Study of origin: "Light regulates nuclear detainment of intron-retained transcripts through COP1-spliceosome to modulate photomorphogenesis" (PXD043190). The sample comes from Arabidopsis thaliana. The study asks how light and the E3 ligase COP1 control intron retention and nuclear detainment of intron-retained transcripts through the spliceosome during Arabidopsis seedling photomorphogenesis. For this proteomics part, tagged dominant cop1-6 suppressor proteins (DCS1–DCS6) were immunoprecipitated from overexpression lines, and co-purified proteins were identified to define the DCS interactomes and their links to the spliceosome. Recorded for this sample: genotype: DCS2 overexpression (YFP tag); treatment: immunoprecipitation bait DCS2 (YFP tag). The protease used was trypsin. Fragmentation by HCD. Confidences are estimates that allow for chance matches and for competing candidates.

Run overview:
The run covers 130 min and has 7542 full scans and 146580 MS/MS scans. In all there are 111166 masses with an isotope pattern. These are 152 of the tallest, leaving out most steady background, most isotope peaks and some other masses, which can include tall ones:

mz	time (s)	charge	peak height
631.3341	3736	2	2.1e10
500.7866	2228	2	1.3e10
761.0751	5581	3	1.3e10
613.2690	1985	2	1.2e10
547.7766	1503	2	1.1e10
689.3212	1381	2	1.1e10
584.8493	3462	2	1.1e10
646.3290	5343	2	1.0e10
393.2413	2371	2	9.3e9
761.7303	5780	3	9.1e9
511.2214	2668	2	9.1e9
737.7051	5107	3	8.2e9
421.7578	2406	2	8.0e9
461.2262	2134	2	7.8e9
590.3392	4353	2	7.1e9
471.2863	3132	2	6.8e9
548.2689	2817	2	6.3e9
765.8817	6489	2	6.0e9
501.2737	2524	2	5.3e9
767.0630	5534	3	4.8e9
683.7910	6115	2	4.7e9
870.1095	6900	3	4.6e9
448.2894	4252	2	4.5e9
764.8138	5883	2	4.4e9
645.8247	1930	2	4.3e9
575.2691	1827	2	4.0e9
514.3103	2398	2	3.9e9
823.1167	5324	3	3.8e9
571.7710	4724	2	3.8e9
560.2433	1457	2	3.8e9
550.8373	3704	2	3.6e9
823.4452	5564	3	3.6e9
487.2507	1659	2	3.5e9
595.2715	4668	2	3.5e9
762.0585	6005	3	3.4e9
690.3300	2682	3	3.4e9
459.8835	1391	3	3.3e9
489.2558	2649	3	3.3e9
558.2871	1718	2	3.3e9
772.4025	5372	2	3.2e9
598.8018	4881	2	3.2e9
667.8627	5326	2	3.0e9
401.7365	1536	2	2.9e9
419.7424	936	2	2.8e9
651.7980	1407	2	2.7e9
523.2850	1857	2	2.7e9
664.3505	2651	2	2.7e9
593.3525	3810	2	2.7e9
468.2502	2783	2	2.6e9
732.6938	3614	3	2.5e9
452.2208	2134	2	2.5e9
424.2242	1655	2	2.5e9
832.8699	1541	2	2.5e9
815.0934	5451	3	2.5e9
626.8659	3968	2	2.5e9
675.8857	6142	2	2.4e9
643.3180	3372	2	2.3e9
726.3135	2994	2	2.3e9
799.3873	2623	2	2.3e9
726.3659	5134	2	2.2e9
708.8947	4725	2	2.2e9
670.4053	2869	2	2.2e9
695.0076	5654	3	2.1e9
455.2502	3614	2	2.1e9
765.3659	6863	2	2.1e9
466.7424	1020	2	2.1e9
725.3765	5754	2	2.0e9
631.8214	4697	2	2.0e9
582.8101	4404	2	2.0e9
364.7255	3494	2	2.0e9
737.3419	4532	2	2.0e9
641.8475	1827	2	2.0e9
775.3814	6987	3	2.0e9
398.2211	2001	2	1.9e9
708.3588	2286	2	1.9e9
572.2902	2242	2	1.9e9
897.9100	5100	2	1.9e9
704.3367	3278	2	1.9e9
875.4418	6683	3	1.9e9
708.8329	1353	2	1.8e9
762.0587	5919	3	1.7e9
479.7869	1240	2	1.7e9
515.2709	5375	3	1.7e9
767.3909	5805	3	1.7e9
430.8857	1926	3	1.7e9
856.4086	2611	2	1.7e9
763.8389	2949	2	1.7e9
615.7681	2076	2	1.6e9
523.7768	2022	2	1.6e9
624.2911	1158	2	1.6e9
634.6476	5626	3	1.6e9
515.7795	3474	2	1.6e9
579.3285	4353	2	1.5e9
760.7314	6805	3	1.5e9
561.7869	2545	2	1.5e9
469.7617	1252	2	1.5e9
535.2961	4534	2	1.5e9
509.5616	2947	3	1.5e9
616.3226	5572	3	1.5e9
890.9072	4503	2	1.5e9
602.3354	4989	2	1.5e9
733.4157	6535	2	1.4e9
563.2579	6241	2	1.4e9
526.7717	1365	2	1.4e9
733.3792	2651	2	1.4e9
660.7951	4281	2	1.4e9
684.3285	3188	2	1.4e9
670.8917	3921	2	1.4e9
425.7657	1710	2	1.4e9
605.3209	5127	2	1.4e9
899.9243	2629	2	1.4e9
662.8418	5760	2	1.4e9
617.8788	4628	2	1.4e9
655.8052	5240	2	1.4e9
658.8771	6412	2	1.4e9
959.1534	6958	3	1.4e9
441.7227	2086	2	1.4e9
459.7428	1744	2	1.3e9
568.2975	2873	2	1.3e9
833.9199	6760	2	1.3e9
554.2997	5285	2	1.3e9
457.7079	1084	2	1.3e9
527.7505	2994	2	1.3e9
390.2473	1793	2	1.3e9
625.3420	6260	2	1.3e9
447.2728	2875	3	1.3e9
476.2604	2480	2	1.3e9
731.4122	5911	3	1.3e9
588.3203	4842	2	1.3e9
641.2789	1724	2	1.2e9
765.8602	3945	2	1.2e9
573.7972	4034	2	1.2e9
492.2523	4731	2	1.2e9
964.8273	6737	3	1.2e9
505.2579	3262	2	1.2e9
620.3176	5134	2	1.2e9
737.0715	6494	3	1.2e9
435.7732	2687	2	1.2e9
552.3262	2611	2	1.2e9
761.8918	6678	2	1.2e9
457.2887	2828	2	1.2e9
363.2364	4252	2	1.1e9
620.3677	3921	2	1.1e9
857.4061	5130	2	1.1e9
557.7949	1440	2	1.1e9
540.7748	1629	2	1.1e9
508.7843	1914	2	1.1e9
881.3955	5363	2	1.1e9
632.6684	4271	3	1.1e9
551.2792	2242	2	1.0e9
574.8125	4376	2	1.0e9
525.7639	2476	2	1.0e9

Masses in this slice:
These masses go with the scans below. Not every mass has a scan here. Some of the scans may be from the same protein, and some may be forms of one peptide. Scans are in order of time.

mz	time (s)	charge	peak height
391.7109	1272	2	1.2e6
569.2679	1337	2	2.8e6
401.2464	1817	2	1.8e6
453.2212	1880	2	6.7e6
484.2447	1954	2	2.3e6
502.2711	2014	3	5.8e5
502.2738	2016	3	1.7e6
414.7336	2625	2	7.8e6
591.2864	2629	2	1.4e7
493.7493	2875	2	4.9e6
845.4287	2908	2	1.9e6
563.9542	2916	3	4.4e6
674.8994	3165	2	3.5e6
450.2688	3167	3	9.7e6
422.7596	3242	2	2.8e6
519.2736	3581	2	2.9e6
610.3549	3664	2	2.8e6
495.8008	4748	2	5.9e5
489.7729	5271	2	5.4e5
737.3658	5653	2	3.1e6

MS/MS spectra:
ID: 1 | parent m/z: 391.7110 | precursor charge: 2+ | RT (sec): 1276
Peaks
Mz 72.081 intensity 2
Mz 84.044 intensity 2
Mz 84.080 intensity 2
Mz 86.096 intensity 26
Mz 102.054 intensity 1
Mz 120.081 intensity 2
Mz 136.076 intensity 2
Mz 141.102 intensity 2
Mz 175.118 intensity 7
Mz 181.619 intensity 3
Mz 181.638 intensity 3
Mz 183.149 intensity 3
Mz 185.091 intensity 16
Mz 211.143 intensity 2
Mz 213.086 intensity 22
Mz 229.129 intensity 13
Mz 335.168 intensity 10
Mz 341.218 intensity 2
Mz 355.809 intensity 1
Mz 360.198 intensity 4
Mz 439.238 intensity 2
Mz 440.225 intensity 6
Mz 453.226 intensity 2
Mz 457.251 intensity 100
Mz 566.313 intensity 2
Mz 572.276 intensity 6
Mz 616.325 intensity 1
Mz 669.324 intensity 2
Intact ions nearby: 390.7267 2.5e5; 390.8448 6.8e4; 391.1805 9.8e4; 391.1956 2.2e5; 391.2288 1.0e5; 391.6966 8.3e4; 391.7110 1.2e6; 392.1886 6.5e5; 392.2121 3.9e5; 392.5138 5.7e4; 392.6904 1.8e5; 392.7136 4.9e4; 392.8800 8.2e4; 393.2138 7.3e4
Matches:
* LPDPGQR (0.99)
What each peak is: y1 at 175.118, y3 at 360.198, y4 at 457.251, y4 2+ at 229.129, y5 at 572.276, y6 at 669.324, y6 2+ at 335.168, b2 at 211.143, y4-H2O at 439.238, y4-NH3 at 440.225, a2 at 183.149, int PD-CO at 185.091, int PD at 213.086, imm(Q-NH3) at 84.044, imm(L/I) at 86.096

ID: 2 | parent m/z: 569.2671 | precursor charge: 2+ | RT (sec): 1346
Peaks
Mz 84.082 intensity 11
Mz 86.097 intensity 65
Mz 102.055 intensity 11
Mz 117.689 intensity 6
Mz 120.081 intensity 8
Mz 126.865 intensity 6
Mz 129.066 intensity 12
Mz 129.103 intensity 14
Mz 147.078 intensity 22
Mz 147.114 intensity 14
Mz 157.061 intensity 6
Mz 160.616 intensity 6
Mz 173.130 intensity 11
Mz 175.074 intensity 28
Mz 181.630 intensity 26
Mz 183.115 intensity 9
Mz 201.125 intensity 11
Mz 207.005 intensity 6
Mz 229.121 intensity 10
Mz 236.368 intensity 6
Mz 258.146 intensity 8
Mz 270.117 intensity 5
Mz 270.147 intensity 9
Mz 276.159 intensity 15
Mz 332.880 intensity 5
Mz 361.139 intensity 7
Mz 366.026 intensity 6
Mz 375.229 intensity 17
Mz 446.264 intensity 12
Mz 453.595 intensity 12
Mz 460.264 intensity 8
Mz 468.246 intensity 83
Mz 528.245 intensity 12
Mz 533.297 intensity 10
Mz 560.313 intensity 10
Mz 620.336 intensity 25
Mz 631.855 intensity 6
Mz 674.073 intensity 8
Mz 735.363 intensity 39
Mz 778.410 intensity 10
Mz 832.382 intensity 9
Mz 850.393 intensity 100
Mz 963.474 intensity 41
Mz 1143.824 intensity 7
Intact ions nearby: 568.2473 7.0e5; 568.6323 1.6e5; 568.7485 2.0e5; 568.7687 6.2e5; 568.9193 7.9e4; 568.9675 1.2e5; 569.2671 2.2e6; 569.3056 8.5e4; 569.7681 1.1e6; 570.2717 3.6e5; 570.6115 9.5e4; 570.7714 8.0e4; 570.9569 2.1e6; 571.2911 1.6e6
Matches:
* SSLDDSSAVEK (0.99)
What each peak is: y1 at 147.114, y2 at 276.159, y3 at 375.229, y4 at 446.264, y5 at 533.297, y6 at 620.336, y7 at 735.363, y8 at 850.393, y9 at 963.474, b2 at 175.074, y1-H2O at 129.103, y2-H2O at 258.146, y8-H2O at 832.382, b2-H2O at 157.061, b3-H2O at 270.147, a2 at 147.078, int SL-CO at 173.130, int SL-H2O at 183.115, int SL at 201.125, int LD at 229.121, int DSSA at 361.139, imm(K-NH3) at 84.082, imm(L/I) at 86.097, imm(E) at 102.055

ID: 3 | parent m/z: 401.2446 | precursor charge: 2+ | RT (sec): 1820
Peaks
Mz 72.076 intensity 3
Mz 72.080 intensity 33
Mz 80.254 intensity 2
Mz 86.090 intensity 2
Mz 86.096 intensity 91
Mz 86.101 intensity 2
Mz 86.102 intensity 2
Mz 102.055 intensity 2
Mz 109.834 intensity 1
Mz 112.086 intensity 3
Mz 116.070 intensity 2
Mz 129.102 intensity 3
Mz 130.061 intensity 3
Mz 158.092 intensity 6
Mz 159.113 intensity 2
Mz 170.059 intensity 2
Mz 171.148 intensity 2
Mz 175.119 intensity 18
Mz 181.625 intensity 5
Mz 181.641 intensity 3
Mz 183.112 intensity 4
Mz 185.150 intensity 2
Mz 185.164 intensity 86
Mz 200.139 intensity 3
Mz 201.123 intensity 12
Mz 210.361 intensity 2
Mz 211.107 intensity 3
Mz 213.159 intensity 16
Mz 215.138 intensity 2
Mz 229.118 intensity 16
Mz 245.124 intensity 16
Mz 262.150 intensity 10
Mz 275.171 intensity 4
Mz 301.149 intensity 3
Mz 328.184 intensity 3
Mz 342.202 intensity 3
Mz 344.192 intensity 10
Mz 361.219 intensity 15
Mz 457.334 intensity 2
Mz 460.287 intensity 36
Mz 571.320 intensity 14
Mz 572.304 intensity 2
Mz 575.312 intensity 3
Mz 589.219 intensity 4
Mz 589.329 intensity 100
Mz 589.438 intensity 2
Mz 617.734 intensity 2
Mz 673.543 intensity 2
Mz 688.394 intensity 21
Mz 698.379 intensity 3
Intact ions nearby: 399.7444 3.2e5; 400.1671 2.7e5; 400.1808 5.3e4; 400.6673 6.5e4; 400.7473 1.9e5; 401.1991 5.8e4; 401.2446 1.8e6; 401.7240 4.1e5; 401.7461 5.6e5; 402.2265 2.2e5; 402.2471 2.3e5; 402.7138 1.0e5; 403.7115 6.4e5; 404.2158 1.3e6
Matches:
* LVEVVSR (0.99)
What each peak is: y1 at 175.119, y2 at 262.150, y3 at 361.219, y4 at 460.287, y5 at 589.329, y6 at 688.394, b2 at 213.159, b3 at 342.202, y1-NH3 at 158.092, y2-NH3 at 245.124, y3-NH3 at 344.192, y5-H2O at 571.320, y5-NH3 at 572.304, a2 at 185.164, int VE-CO at 201.123, int VE-H2O at 211.107, int VE at 229.118, int VEV at 328.184, imm(V) at 72.080, imm(L/I) at 86.096, imm(E) at 102.055, imm(R-NH3) at 112.086

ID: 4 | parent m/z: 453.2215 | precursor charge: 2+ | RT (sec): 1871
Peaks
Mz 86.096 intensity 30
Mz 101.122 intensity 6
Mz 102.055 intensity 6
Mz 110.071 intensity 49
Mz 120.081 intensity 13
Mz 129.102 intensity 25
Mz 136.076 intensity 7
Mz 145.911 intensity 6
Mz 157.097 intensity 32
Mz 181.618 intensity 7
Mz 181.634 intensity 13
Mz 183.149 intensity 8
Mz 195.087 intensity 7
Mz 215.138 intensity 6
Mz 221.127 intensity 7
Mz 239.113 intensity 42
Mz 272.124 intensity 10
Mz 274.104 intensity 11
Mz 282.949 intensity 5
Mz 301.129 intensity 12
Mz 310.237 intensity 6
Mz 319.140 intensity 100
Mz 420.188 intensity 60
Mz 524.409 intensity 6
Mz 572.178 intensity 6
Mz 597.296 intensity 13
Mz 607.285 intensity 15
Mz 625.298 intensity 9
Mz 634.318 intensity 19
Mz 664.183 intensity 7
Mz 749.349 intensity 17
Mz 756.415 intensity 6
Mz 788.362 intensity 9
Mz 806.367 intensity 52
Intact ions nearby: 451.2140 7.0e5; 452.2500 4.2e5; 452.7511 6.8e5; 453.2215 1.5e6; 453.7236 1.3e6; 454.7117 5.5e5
Matches:
* VGDTITHY (0.99)
What each peak is: y2 at 319.140, y3 at 420.188, y5 at 634.318, y6 at 749.349, y7 at 806.367, b2 at 157.097, b3 at 272.124, y2-H2O at 301.129, y7-H2O at 788.362, a2 at 129.102, int TI at 215.138, int TH at 239.113, int GDT at 274.104, imm(L/I) at 86.096, imm(H) at 110.071, imm(Y) at 136.076

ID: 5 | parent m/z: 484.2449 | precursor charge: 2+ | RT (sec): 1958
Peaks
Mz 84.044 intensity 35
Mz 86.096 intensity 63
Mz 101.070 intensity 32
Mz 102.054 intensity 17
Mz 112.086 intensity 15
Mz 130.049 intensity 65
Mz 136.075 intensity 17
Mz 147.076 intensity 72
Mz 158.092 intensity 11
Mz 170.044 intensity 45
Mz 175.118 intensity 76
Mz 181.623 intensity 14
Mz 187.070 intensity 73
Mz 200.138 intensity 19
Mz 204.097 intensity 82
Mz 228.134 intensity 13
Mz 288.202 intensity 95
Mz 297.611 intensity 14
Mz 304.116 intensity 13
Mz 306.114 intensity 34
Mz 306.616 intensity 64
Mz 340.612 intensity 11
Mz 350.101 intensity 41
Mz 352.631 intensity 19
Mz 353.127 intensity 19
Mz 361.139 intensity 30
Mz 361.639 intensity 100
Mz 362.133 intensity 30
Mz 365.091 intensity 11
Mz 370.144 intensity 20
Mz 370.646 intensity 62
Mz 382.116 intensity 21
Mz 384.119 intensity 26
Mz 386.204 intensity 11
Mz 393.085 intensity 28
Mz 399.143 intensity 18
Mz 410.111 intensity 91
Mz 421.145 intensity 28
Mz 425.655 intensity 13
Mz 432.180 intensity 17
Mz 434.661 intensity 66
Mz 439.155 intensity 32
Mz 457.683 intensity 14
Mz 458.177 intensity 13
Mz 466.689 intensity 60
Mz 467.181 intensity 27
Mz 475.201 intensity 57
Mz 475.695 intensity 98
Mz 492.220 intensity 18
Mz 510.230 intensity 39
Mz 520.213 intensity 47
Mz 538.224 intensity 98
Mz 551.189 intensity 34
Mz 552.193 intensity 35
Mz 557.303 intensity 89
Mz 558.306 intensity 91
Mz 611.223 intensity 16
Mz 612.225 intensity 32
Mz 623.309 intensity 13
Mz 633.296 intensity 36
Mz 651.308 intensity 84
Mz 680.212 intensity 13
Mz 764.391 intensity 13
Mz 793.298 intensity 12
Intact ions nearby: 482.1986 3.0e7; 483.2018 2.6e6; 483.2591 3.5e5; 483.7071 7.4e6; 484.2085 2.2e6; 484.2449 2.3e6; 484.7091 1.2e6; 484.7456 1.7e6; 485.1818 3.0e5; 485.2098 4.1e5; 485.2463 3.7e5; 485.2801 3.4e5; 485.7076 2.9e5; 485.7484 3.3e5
Matches:
* EGDHVIIGQ (0.99)
What each peak is: y1 at 147.076, y2 at 204.097, b2 at 187.070, b4 at 439.155, b5 at 538.224, b6 at 651.308, b7 at 764.391, y1-NH3 at 130.049, b4-H2O at 421.145, b5-H2O at 520.213, b6-H2O at 633.296, a1 at 102.054, a5 at 510.230, a6 at 623.309, imm(E-H2O) at 84.044, imm(L/I) at 86.096, imm(Q) at 101.070

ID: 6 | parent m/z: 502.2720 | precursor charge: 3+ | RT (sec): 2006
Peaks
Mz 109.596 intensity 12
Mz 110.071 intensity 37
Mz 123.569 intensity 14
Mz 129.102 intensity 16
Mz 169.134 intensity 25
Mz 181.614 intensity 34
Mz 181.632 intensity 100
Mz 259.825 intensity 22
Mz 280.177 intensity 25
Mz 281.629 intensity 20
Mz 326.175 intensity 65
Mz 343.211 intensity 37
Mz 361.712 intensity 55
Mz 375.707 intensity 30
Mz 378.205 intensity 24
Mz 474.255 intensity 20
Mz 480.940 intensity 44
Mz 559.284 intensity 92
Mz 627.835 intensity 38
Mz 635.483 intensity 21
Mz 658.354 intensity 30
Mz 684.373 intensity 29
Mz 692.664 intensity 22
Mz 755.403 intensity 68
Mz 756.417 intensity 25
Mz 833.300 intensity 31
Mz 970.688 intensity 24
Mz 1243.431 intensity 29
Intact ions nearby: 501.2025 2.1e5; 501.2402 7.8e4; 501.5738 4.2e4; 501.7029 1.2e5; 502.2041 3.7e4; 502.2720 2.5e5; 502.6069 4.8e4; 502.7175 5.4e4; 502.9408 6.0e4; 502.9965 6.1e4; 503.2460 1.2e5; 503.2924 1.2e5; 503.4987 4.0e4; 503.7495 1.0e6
Matches:
* HLRPM[Oxidation]VPVSEAPR (0.99)
What each peak is: y3 at 343.211, y5 at 559.284, y6 at 658.354, y7 at 755.403, y7 2+ at 378.205, y11 2+ at 627.835, y12 2+ at 684.373, b5 2+ at 326.175, b6 2+ at 375.707, precursor-CH4SO 3+ at 480.940, imm(H) at 110.071

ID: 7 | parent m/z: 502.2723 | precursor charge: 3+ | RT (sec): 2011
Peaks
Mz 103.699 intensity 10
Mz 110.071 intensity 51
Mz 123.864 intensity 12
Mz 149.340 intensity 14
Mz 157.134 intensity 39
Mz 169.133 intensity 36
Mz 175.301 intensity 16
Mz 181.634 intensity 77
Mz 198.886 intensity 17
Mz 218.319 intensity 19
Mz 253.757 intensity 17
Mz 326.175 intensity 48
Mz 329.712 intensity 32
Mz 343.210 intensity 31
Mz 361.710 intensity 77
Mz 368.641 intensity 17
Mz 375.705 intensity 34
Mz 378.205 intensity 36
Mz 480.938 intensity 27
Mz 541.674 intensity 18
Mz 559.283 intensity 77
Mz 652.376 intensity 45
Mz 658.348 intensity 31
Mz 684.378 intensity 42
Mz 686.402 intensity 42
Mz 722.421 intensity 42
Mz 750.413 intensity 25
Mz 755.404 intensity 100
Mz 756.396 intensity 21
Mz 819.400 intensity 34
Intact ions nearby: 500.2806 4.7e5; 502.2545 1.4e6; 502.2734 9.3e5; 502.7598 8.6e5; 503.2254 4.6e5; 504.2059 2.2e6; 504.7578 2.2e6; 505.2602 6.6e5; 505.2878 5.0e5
Same precursor as scan 6 and at about the same time. Recurring here: scan 6's b5 2+, b6 2+, y3, y5, y6, y7, y7 2+ and y12 2+.
Matches:
* HLRPM[Oxidation]VPVSEAPR (0.99)
What each peak is: y3 at 343.210, y5 at 559.283, y6 at 658.348, y7 at 755.404, y7 2+ at 378.205, y12 2+ at 684.378, b5 2+ at 326.175, b6 at 750.413, b6 2+ at 375.705, y12-CH4SO 2+ at 652.376, precursor-CH4SO 3+ at 480.938, imm(H) at 110.071

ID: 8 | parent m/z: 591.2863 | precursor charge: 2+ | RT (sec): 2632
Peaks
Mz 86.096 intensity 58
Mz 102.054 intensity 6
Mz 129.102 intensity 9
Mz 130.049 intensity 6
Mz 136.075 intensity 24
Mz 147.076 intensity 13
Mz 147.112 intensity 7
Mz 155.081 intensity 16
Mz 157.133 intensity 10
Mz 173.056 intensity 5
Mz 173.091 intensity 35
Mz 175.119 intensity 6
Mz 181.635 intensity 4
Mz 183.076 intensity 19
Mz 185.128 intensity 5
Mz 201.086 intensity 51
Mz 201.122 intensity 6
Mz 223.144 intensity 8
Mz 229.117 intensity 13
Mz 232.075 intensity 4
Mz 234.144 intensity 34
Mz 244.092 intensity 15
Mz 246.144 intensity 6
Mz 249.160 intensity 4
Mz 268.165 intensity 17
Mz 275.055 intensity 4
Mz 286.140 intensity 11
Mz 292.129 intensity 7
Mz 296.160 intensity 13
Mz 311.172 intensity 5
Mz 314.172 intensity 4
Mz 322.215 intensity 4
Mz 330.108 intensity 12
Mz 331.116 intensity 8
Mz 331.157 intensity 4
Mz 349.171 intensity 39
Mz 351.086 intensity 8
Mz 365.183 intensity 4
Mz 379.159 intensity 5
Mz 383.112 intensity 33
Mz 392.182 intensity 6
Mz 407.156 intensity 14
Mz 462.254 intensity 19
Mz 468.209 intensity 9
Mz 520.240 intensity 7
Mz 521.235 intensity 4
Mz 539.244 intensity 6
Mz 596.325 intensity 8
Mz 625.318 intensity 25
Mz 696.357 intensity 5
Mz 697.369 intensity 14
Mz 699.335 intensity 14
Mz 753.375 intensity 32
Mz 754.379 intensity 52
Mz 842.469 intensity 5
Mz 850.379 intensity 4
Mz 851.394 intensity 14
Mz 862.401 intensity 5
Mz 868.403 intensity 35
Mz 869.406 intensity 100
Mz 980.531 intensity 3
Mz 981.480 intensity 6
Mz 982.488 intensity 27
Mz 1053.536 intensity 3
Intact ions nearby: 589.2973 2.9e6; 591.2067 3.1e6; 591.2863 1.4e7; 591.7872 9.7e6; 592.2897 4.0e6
Matches:
* EAIDGAYIDSK (0.99)
What each peak is: y1 at 147.112, y2 at 234.144, y3 at 349.171, y4 at 462.254, y5 at 625.318, y6 at 696.357, y7 at 753.375, y8 at 868.403, y9 at 981.480, b2 at 201.086, b3 at 314.172, y1-H2O at 129.102, y3-H2O at 331.157, b2-H2O at 183.076, b3-H2O at 296.160, b5-H2O at 468.209, b6-H2O at 539.244, a1 at 102.054, a2 at 173.091, int AI-CO at 157.133, int DG at 173.056, int AI at 185.128, int ID-CO at 201.122, int ID at 229.117, int DGA at 244.092, int IDG at 286.140, int GAY at 292.129, int YID at 392.182, int DGAY at 407.156, imm(L/I) at 86.096, imm(Y) at 136.075

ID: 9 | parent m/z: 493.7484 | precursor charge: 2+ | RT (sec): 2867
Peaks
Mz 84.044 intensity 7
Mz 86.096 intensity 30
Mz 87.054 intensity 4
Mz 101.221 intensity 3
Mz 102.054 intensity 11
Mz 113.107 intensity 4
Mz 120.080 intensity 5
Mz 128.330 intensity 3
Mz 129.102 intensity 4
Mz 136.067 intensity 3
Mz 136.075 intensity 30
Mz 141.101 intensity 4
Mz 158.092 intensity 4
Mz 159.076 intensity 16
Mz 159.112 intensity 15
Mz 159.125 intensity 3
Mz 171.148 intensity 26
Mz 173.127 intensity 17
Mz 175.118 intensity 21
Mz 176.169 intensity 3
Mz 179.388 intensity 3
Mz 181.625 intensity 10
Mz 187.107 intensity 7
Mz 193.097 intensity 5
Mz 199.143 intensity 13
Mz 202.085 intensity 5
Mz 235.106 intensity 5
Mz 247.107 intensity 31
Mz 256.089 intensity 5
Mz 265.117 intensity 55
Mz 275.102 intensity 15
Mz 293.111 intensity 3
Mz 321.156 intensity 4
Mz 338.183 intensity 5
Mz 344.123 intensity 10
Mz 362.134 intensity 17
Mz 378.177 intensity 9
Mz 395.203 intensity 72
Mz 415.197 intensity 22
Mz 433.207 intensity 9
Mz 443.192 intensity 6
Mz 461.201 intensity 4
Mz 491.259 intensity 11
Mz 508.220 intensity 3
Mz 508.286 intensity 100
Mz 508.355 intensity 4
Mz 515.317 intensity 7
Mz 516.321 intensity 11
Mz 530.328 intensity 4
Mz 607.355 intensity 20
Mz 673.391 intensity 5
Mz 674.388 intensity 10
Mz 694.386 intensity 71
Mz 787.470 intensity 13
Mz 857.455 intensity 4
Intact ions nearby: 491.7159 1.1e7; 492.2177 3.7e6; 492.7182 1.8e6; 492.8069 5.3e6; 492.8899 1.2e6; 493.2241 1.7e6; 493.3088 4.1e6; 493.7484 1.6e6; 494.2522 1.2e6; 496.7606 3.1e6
Matches:
* EYSVIGYR (0.99)
What each peak is: y1 at 175.118, y2 at 338.183, y3 at 395.203, y4 at 508.286, y5 at 607.355, y6 at 694.386, y7 at 857.455, b2 at 293.111, y1-NH3 at 158.092, y2-NH3 at 321.156, y3-NH3 at 378.177, y4-NH3 at 491.259, b2-H2O at 275.102, b3-H2O at 362.134, b4-H2O at 461.201, a1 at 102.054, a2 at 265.117, int SV-CO at 159.112, int SV at 187.107, imm(E-H2O) at 84.044, imm(L/I) at 86.096, imm(Y) at 136.075

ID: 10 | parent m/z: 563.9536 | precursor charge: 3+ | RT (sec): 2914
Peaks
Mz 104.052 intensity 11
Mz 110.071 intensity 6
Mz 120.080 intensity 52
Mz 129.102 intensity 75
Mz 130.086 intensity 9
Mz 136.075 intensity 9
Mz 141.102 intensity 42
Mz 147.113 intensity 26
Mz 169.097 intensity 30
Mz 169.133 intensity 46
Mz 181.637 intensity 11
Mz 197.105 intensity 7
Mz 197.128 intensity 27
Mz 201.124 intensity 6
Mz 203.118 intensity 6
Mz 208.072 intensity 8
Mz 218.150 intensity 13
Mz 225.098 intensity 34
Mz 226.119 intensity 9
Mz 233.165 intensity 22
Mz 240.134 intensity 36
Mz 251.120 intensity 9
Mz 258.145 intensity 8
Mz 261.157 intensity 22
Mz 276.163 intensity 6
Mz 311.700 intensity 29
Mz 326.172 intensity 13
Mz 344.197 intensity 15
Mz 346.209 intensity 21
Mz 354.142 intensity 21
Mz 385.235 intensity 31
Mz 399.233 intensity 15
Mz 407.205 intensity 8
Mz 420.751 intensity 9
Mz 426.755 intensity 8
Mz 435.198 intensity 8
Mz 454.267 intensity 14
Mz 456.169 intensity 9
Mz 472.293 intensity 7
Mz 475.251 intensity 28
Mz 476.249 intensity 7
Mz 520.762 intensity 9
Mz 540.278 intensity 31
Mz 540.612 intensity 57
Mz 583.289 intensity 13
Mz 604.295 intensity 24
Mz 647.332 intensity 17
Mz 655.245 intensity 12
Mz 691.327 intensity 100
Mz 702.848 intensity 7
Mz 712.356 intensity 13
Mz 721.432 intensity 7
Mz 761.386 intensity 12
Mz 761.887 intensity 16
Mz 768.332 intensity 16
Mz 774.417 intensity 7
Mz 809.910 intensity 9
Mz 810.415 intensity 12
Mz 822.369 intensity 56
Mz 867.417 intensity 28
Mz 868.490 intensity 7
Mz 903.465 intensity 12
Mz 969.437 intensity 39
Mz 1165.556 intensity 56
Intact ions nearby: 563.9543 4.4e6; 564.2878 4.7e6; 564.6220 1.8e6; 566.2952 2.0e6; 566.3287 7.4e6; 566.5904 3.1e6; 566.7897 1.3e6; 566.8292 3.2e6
Matches:
* APVEKPVFMSEEGAAK (0.99)
What each peak is: y1 at 147.113, y2 at 218.150, y4 at 346.209, y5 at 475.251, y6 at 604.295, y7 at 691.327, y8 at 822.369, y9 at 969.437, y11 at 1165.556, y11 2+ at 583.289, y12 2+ at 647.332, y14 2+ at 761.386, y15 2+ at 809.910, y15 3+ at 540.278, b2 at 169.097, b7 at 721.432, b8 at 868.490, y1-H2O at 129.102, y1-NH3 at 130.086, y2-NH3 at 201.124, y13-H2O 2+ at 702.848, a2 at 141.102, int PV-CO at 169.133, int PV at 197.128, int EK-H2O at 240.134, int EK at 258.145, int PVE at 326.172, int PVF at 344.197, int PVEK at 454.267, int KPVF at 472.293, imm(M) at 104.052, imm(F) at 120.080, y15 3+ isotope at 540.612, y14 2+ isotope at 761.887, y15 2+ isotope at 810.415

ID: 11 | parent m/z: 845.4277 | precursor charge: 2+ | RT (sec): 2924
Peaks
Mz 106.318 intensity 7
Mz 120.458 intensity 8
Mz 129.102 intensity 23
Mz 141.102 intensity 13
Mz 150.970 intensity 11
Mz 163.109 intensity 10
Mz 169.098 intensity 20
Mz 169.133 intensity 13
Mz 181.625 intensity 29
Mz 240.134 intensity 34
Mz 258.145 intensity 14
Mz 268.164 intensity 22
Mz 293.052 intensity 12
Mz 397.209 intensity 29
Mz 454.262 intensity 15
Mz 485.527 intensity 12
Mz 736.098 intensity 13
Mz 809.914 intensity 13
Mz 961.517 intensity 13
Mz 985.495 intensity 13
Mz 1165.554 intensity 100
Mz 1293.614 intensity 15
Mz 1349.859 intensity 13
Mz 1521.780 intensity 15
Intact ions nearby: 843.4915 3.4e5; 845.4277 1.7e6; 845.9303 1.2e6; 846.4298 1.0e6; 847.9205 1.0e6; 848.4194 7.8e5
The same neutral mass as scan 10, in a different charge state and at about the same time. The peaks in common include that scan's b2, y11 and y15 2+.
Matches:
* APVEKPVFMSEEGAAK (0.90)
What each peak is: y11 at 1165.554, y14 at 1521.780, y15 2+ at 809.914, b2 at 169.098, b3 at 268.164, b4 at 397.209, y1-H2O at 129.102, a2 at 141.102, int EK-H2O at 240.134, int EK at 258.145

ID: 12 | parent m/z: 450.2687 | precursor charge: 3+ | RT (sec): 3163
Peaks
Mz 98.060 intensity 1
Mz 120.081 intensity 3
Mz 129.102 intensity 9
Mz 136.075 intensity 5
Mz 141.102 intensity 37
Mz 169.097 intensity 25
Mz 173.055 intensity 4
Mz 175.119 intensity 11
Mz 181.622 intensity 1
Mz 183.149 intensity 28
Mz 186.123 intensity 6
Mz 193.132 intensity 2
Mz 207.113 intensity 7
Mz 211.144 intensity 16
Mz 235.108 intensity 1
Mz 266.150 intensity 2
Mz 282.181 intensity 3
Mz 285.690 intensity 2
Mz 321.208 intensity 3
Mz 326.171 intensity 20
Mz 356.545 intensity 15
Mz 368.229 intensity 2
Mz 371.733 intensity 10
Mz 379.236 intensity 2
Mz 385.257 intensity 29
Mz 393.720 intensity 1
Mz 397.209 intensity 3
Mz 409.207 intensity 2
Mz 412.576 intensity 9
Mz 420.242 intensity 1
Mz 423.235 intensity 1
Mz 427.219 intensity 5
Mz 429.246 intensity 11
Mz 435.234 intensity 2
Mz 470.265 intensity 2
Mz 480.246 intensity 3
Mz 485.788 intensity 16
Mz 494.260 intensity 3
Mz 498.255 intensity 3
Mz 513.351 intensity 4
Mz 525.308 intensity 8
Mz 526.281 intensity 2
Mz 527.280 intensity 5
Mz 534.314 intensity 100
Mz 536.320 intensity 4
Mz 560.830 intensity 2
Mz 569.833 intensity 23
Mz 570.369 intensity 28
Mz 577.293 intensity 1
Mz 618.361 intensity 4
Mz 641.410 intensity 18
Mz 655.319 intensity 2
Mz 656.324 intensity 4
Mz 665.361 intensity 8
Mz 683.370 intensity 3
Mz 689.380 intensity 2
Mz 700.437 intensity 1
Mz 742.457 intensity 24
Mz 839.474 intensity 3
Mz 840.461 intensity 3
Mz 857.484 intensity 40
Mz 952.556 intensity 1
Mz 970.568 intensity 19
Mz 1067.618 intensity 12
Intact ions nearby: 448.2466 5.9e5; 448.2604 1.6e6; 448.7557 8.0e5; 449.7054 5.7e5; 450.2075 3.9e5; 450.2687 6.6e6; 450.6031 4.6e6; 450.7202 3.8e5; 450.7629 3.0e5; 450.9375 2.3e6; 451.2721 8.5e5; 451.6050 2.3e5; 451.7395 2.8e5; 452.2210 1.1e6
Matches:
* IPAPLDTAGKPLR (0.99)
What each peak is: y1 at 175.119, y3 at 385.257, y3 2+ at 193.132, y4 at 513.351, y5 at 570.369, y5 2+ at 285.690, y6 at 641.410, y6 2+ at 321.208, y7 at 742.457, y7 2+ at 371.733, y8 at 857.484, y8 2+ at 429.246, y9 at 970.568, y9 2+ at 485.788, y10 at 1067.618, y10 2+ at 534.314, y10 3+ at 356.545, y11 2+ at 569.833, y12 2+ at 618.361, y12 3+ at 412.576, b2 at 211.144, b3 at 282.181, b4 at 379.236, y3-NH3 at 368.229, y8-H2O at 839.474, y8-NH3 at 840.461, y8-H2O 2+ at 420.242, y9-H2O at 952.556, y10-H2O 2+ at 525.308, y11-H2O 2+ at 560.830, a2 at 183.149, int PA-CO at 141.102, int PA at 169.097, int GK at 186.123, int PAP at 266.150, int PLD at 326.171, int APLD at 397.209, int PLDT at 427.219, int PAPLD at 494.260, int PLDTA at 498.255

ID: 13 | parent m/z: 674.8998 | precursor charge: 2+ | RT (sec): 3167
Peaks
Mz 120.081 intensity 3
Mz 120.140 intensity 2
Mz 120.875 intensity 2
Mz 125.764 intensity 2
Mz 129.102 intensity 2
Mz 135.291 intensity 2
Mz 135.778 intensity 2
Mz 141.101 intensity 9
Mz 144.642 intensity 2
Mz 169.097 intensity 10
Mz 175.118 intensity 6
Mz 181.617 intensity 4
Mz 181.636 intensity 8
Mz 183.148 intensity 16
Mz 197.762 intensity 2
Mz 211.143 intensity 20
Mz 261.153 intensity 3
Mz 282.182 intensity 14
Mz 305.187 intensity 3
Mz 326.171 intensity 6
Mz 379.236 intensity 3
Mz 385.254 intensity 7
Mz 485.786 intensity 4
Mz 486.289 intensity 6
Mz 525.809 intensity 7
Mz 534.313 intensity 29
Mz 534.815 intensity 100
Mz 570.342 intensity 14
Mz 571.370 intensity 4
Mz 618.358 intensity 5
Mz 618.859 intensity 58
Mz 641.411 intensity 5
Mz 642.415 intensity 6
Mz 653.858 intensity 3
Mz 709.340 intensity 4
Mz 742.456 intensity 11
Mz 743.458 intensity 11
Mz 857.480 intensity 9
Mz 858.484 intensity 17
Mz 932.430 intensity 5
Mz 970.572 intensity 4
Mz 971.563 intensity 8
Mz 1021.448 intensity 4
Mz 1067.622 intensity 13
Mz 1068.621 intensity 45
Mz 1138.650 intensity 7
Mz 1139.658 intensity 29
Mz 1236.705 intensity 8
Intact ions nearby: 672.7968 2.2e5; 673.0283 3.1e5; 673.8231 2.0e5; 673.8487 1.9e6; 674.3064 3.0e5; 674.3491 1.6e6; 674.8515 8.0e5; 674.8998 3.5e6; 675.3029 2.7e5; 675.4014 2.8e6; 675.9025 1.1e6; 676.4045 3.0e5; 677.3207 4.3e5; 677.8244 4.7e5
Same neutral mass as scan 12, at another charge and at about the same time. Recurring here: that scan's y6, y7, y8, y9, y9 2+, y10, y10 2+ and y12 2+.
Matches:
* IPAPLDTAGKPLR (0.99)
What each peak is: y1 at 175.118, y3 at 385.254, y6 at 641.411, y7 at 742.456, y8 at 857.480, y9 at 970.572, y9 2+ at 485.786, y10 at 1067.622, y10 2+ at 534.313, y11 at 1138.650, y12 2+ at 618.358, b2 at 211.143, b3 at 282.182, b4 at 379.236, y10-NH3 2+ at 525.809, a2 at 183.148, int PLD at 326.171

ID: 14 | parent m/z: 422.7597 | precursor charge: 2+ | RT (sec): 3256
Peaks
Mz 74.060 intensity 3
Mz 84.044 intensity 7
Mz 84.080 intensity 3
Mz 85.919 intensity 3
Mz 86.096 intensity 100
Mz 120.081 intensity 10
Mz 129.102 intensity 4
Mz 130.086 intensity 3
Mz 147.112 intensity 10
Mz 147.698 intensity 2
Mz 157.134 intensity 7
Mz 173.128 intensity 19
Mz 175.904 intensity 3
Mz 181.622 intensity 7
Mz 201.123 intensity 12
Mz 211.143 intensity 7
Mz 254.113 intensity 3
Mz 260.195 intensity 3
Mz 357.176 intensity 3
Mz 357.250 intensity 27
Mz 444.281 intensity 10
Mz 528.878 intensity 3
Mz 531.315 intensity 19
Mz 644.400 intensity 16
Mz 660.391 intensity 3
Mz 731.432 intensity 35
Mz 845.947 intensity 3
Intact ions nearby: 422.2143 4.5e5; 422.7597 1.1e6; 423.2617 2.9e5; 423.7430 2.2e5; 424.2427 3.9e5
Matches:
* ISISSPLK (0.99)
What each peak is: y1 at 147.112, y2 at 260.195, y3 at 357.250, y4 at 444.281, y5 at 531.315, y6 at 644.400, y7 at 731.432, b2 at 201.123, y1-H2O at 129.102, y1-NH3 at 130.086, a2 at 173.128, int PL at 211.143, imm(K-NH3) at 84.080, imm(L/I) at 86.096

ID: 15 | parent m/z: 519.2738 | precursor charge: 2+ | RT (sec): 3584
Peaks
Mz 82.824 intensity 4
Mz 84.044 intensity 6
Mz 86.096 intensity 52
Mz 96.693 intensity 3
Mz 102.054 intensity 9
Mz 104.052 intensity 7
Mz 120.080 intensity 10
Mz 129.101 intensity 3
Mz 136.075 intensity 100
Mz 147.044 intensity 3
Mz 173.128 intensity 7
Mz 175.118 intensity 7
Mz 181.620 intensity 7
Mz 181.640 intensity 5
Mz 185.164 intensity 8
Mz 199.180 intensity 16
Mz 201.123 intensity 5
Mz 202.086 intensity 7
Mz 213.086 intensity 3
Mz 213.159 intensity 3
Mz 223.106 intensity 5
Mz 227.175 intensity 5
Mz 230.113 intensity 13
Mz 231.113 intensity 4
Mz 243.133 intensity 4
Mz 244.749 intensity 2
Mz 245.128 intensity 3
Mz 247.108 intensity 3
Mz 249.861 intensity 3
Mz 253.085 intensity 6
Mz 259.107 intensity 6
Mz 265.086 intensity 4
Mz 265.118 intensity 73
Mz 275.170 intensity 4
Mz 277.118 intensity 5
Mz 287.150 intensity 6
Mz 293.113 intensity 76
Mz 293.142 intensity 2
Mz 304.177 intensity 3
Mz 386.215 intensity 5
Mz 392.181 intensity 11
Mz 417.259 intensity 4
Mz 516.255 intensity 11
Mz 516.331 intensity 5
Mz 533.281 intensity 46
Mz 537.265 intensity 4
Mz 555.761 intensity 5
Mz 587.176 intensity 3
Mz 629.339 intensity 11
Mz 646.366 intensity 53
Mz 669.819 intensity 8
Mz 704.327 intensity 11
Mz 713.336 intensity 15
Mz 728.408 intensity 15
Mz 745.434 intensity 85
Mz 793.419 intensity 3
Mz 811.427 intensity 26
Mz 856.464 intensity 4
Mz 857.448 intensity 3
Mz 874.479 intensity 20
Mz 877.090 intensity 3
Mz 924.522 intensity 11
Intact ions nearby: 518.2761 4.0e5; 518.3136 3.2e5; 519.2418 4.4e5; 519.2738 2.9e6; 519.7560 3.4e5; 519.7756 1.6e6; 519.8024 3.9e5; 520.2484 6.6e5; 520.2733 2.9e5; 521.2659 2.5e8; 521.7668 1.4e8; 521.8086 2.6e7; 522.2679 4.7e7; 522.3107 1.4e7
Matches:
* YEVIFRPN (0.99)
What each peak is: y2 at 230.113, y3 at 386.215, y4 at 533.281, y5 at 646.366, y6 at 745.434, y7 at 874.479, b2 at 293.113, b3 at 392.181, y2-NH3 at 213.086, y4-NH3 at 516.255, y5-NH3 at 629.339, y6-NH3 at 728.408, y7-H2O at 856.464, y7-NH3 at 857.448, a2 at 265.118, int VI-CO at 185.164, int VI at 213.159, int FR at 304.177, int IFR at 417.259, int VIFR at 516.331, imm(E-H2O) at 84.044, imm(L/I) at 86.096, imm(E) at 102.054, imm(F) at 120.080, imm(Y) at 136.075

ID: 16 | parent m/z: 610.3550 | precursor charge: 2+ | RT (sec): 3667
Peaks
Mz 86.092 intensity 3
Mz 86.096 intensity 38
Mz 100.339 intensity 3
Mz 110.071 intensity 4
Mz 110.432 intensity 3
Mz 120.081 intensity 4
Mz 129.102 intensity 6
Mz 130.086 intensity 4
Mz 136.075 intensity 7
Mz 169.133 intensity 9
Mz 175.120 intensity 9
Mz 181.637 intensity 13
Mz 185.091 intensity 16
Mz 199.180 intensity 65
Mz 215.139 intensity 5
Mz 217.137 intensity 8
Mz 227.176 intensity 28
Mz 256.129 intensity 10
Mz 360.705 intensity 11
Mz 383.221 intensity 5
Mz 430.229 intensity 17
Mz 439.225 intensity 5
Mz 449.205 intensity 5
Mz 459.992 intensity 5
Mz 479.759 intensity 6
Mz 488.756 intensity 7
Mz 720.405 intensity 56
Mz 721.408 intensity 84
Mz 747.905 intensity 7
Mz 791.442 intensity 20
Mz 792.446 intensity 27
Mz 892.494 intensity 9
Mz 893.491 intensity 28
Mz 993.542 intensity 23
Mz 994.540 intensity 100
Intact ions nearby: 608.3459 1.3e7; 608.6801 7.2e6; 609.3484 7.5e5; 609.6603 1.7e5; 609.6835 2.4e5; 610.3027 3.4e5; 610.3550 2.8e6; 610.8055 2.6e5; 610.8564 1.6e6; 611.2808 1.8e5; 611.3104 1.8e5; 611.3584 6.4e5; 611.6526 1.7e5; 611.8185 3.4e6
Matches:
* LITTAPSVVYR (0.99)
What each peak is: y1 at 175.120, y6 at 720.405, y6 2+ at 360.705, y7 at 791.442, y8 at 892.494, y9 at 993.542, b2 at 227.176, y9-NH3 2+ at 488.756, a2 at 199.180, int PS at 185.091, int IT at 215.139, int APS at 256.129, imm(L/I) at 86.096, imm(Y) at 136.075

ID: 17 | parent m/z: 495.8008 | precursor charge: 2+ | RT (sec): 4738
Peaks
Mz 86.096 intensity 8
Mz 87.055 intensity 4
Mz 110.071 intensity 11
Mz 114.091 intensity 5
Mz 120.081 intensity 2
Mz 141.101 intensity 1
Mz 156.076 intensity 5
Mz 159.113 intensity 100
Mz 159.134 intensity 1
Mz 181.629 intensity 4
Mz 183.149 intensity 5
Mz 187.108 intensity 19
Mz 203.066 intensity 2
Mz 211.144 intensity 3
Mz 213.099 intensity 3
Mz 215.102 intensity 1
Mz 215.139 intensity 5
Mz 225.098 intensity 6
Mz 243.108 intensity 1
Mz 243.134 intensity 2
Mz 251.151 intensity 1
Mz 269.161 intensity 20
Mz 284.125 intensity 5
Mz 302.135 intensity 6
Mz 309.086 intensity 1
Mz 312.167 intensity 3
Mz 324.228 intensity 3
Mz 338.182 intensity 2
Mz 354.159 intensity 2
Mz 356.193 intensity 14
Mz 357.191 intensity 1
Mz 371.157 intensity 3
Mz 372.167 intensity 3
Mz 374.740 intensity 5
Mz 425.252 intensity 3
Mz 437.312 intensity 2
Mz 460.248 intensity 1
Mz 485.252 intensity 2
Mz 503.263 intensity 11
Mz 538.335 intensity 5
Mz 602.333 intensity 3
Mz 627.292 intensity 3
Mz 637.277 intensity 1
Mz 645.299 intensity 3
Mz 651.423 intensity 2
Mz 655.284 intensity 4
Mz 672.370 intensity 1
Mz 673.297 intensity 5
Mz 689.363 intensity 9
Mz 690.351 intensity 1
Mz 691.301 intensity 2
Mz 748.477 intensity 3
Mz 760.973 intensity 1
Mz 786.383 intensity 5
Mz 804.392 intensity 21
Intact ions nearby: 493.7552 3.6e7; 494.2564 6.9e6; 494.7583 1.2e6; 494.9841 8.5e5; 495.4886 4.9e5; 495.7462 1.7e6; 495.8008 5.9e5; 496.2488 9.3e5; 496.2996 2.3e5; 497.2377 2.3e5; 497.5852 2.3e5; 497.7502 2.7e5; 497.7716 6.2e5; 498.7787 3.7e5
Matches:
* LEPIIIVGH (0.95)
What each peak is: y1 at 156.076, y2 at 213.099, y3 at 312.167, y4 at 425.252, y5 at 538.335, y6 at 651.423, y7 at 748.477, y7 2+ at 374.740, b2 at 243.134, a2 at 215.139, imm(L/I) at 86.096, imm(H) at 110.071

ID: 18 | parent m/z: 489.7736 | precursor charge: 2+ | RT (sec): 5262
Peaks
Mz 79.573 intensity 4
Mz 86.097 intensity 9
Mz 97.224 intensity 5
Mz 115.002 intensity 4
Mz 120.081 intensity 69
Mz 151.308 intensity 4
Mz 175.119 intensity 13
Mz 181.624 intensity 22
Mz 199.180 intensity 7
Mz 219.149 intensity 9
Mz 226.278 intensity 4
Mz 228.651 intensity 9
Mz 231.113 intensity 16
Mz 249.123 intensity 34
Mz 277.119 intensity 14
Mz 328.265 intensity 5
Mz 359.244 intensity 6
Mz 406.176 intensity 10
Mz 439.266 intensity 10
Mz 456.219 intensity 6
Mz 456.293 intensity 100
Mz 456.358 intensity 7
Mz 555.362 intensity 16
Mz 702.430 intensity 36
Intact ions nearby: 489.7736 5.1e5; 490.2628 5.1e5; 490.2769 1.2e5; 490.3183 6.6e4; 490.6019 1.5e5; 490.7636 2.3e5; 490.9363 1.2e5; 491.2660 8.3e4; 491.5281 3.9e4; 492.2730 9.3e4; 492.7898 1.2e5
Matches:
* EFFVPALR (0.99)
What each peak is: y1 at 175.119, y3 at 359.244, y4 at 456.293, y4 2+ at 228.651, y5 at 555.362, y6 at 702.430, b2 at 277.119, y4-NH3 at 439.266, b3-H2O at 406.176, a2 at 249.123, imm(L/I) at 86.097, imm(F) at 120.081

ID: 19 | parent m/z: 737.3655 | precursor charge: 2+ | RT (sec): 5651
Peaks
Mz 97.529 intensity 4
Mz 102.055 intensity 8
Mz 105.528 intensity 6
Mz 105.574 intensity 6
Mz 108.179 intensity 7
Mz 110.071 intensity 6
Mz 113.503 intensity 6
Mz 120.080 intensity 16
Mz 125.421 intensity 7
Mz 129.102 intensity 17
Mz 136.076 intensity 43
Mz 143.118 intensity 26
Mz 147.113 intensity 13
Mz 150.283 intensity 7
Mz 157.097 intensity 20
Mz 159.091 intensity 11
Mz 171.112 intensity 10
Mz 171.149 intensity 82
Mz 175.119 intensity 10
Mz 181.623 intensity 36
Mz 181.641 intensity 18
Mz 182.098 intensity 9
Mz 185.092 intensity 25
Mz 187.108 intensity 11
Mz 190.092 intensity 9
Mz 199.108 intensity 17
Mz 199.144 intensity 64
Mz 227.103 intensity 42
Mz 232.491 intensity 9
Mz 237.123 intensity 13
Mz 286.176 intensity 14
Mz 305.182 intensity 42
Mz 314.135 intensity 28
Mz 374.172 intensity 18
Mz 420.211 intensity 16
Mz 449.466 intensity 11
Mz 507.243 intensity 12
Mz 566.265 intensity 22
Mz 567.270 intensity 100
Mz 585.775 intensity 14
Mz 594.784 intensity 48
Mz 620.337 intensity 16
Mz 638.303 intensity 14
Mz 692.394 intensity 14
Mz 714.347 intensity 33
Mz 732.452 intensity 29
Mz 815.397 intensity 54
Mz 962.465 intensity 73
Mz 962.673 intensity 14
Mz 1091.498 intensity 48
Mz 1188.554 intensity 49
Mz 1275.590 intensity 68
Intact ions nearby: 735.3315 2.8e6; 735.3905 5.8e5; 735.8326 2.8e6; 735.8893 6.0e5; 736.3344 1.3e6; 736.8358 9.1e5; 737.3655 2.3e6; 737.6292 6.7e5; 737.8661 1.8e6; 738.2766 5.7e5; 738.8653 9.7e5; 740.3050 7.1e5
Matches:
* VVSPEFTFFDGTK (0.99)
What each peak is: y1 at 147.113, y3 at 305.182, y4 at 420.211, y5 at 567.270, y6 at 714.347, y7 at 815.397, y8 at 962.465, y9 at 1091.498, y10 at 1188.554, y10 2+ at 594.784, y11 at 1275.590, y11 2+ at 638.303, b2 at 199.144, b3 at 286.176, y1-H2O at 129.102, y10-H2O 2+ at 585.775, a2 at 171.149, int SP-CO at 157.097, int SP at 185.092, int VS at 187.108, int PE-CO at 199.108, int PE at 227.103, int SPE at 314.135, int PEF at 374.172, imm(E) at 102.055, imm(F) at 120.080

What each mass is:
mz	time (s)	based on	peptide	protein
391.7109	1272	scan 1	LPDPGQR	At5g08650
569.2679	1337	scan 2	SSLDDSSAVEK	Calcium-dependent lipid-binding family protein (A0A1P8AMQ1)
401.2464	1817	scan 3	LVEVVSR	Calcium-dependent lipid-binding family protein (A0A1P8AMQ1)
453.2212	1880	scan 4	VGDTITHY	At5g08650
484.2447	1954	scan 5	EGDHVIIGQ	RPS11C
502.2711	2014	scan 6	HLRPM[Oxidation]VPVSEAPR	Calcium-dependent lipid-binding family protein (A0A1P8AMQ1)
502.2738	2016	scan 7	HLRPM[Oxidation]VPVSEAPR	Calcium-dependent lipid-binding family protein (A0A1P8AMQ1)
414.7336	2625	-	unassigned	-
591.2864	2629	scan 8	EAIDGAYIDSK	RPS11C
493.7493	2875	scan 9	EYSVIGYR	At5g08650
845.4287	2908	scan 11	APVEKPVFMSEEGAAK	hypothetical protein (A0A7G2FFB3)
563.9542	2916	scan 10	APVEKPVFMSEEGAAK	hypothetical protein (A0A7G2FFB3)
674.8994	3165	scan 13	IPAPLDTAGKPLR	At5g08650
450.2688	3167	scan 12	IPAPLDTAGKPLR	At5g08650
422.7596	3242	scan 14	ISISSPLK	Calcium-dependent lipid-binding family protein (A0A1P8AMQ1)
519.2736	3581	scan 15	YEVIFRPN	Calcium-dependent lipid-binding family protein (A0A1P8AMQ1)
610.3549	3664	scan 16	LITTAPSVVYR	At5g08650
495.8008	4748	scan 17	LEPIIIVGH	Calcium-dependent lipid-binding family protein (A0A1P8AMQ1)
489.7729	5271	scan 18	EFFVPALR	Calcium-dependent lipid-binding family protein (A0A1P8AMQ1)
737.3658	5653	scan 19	VVSPEFTFFDGTK	Calcium-dependent lipid-binding family protein (A0A1P8AMQ1)

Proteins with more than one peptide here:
- Scans 1, 4, 9, 12, 13 and 16: 5 peptides of Translation factor GUF1 homolog, chloroplastic (At5g08650, Q9FNM5). These scans cover residues 261-273, 351-358, 444-454, 471-477 and 551-558 of its 681 residues.
- Scans 2, 3, 6, 7, 14, 15, 17, 18 and 19: 8 peptides of Calcium-dependent lipid-binding family protein (At1g48090, A0A1P8AMQ1). These scans cover residues 356-362, 371-383, 1763-1770, 1848-1856, 1938-1961, 3073-3080 and 3442-3449 of its 4173 residues.
- Scans 5 and 8: 2 peptides of Small ribosomal subunit protein uS17x (RPS11C, P42733). These scans cover residues 48-58 and 120-128 of its 159 residues.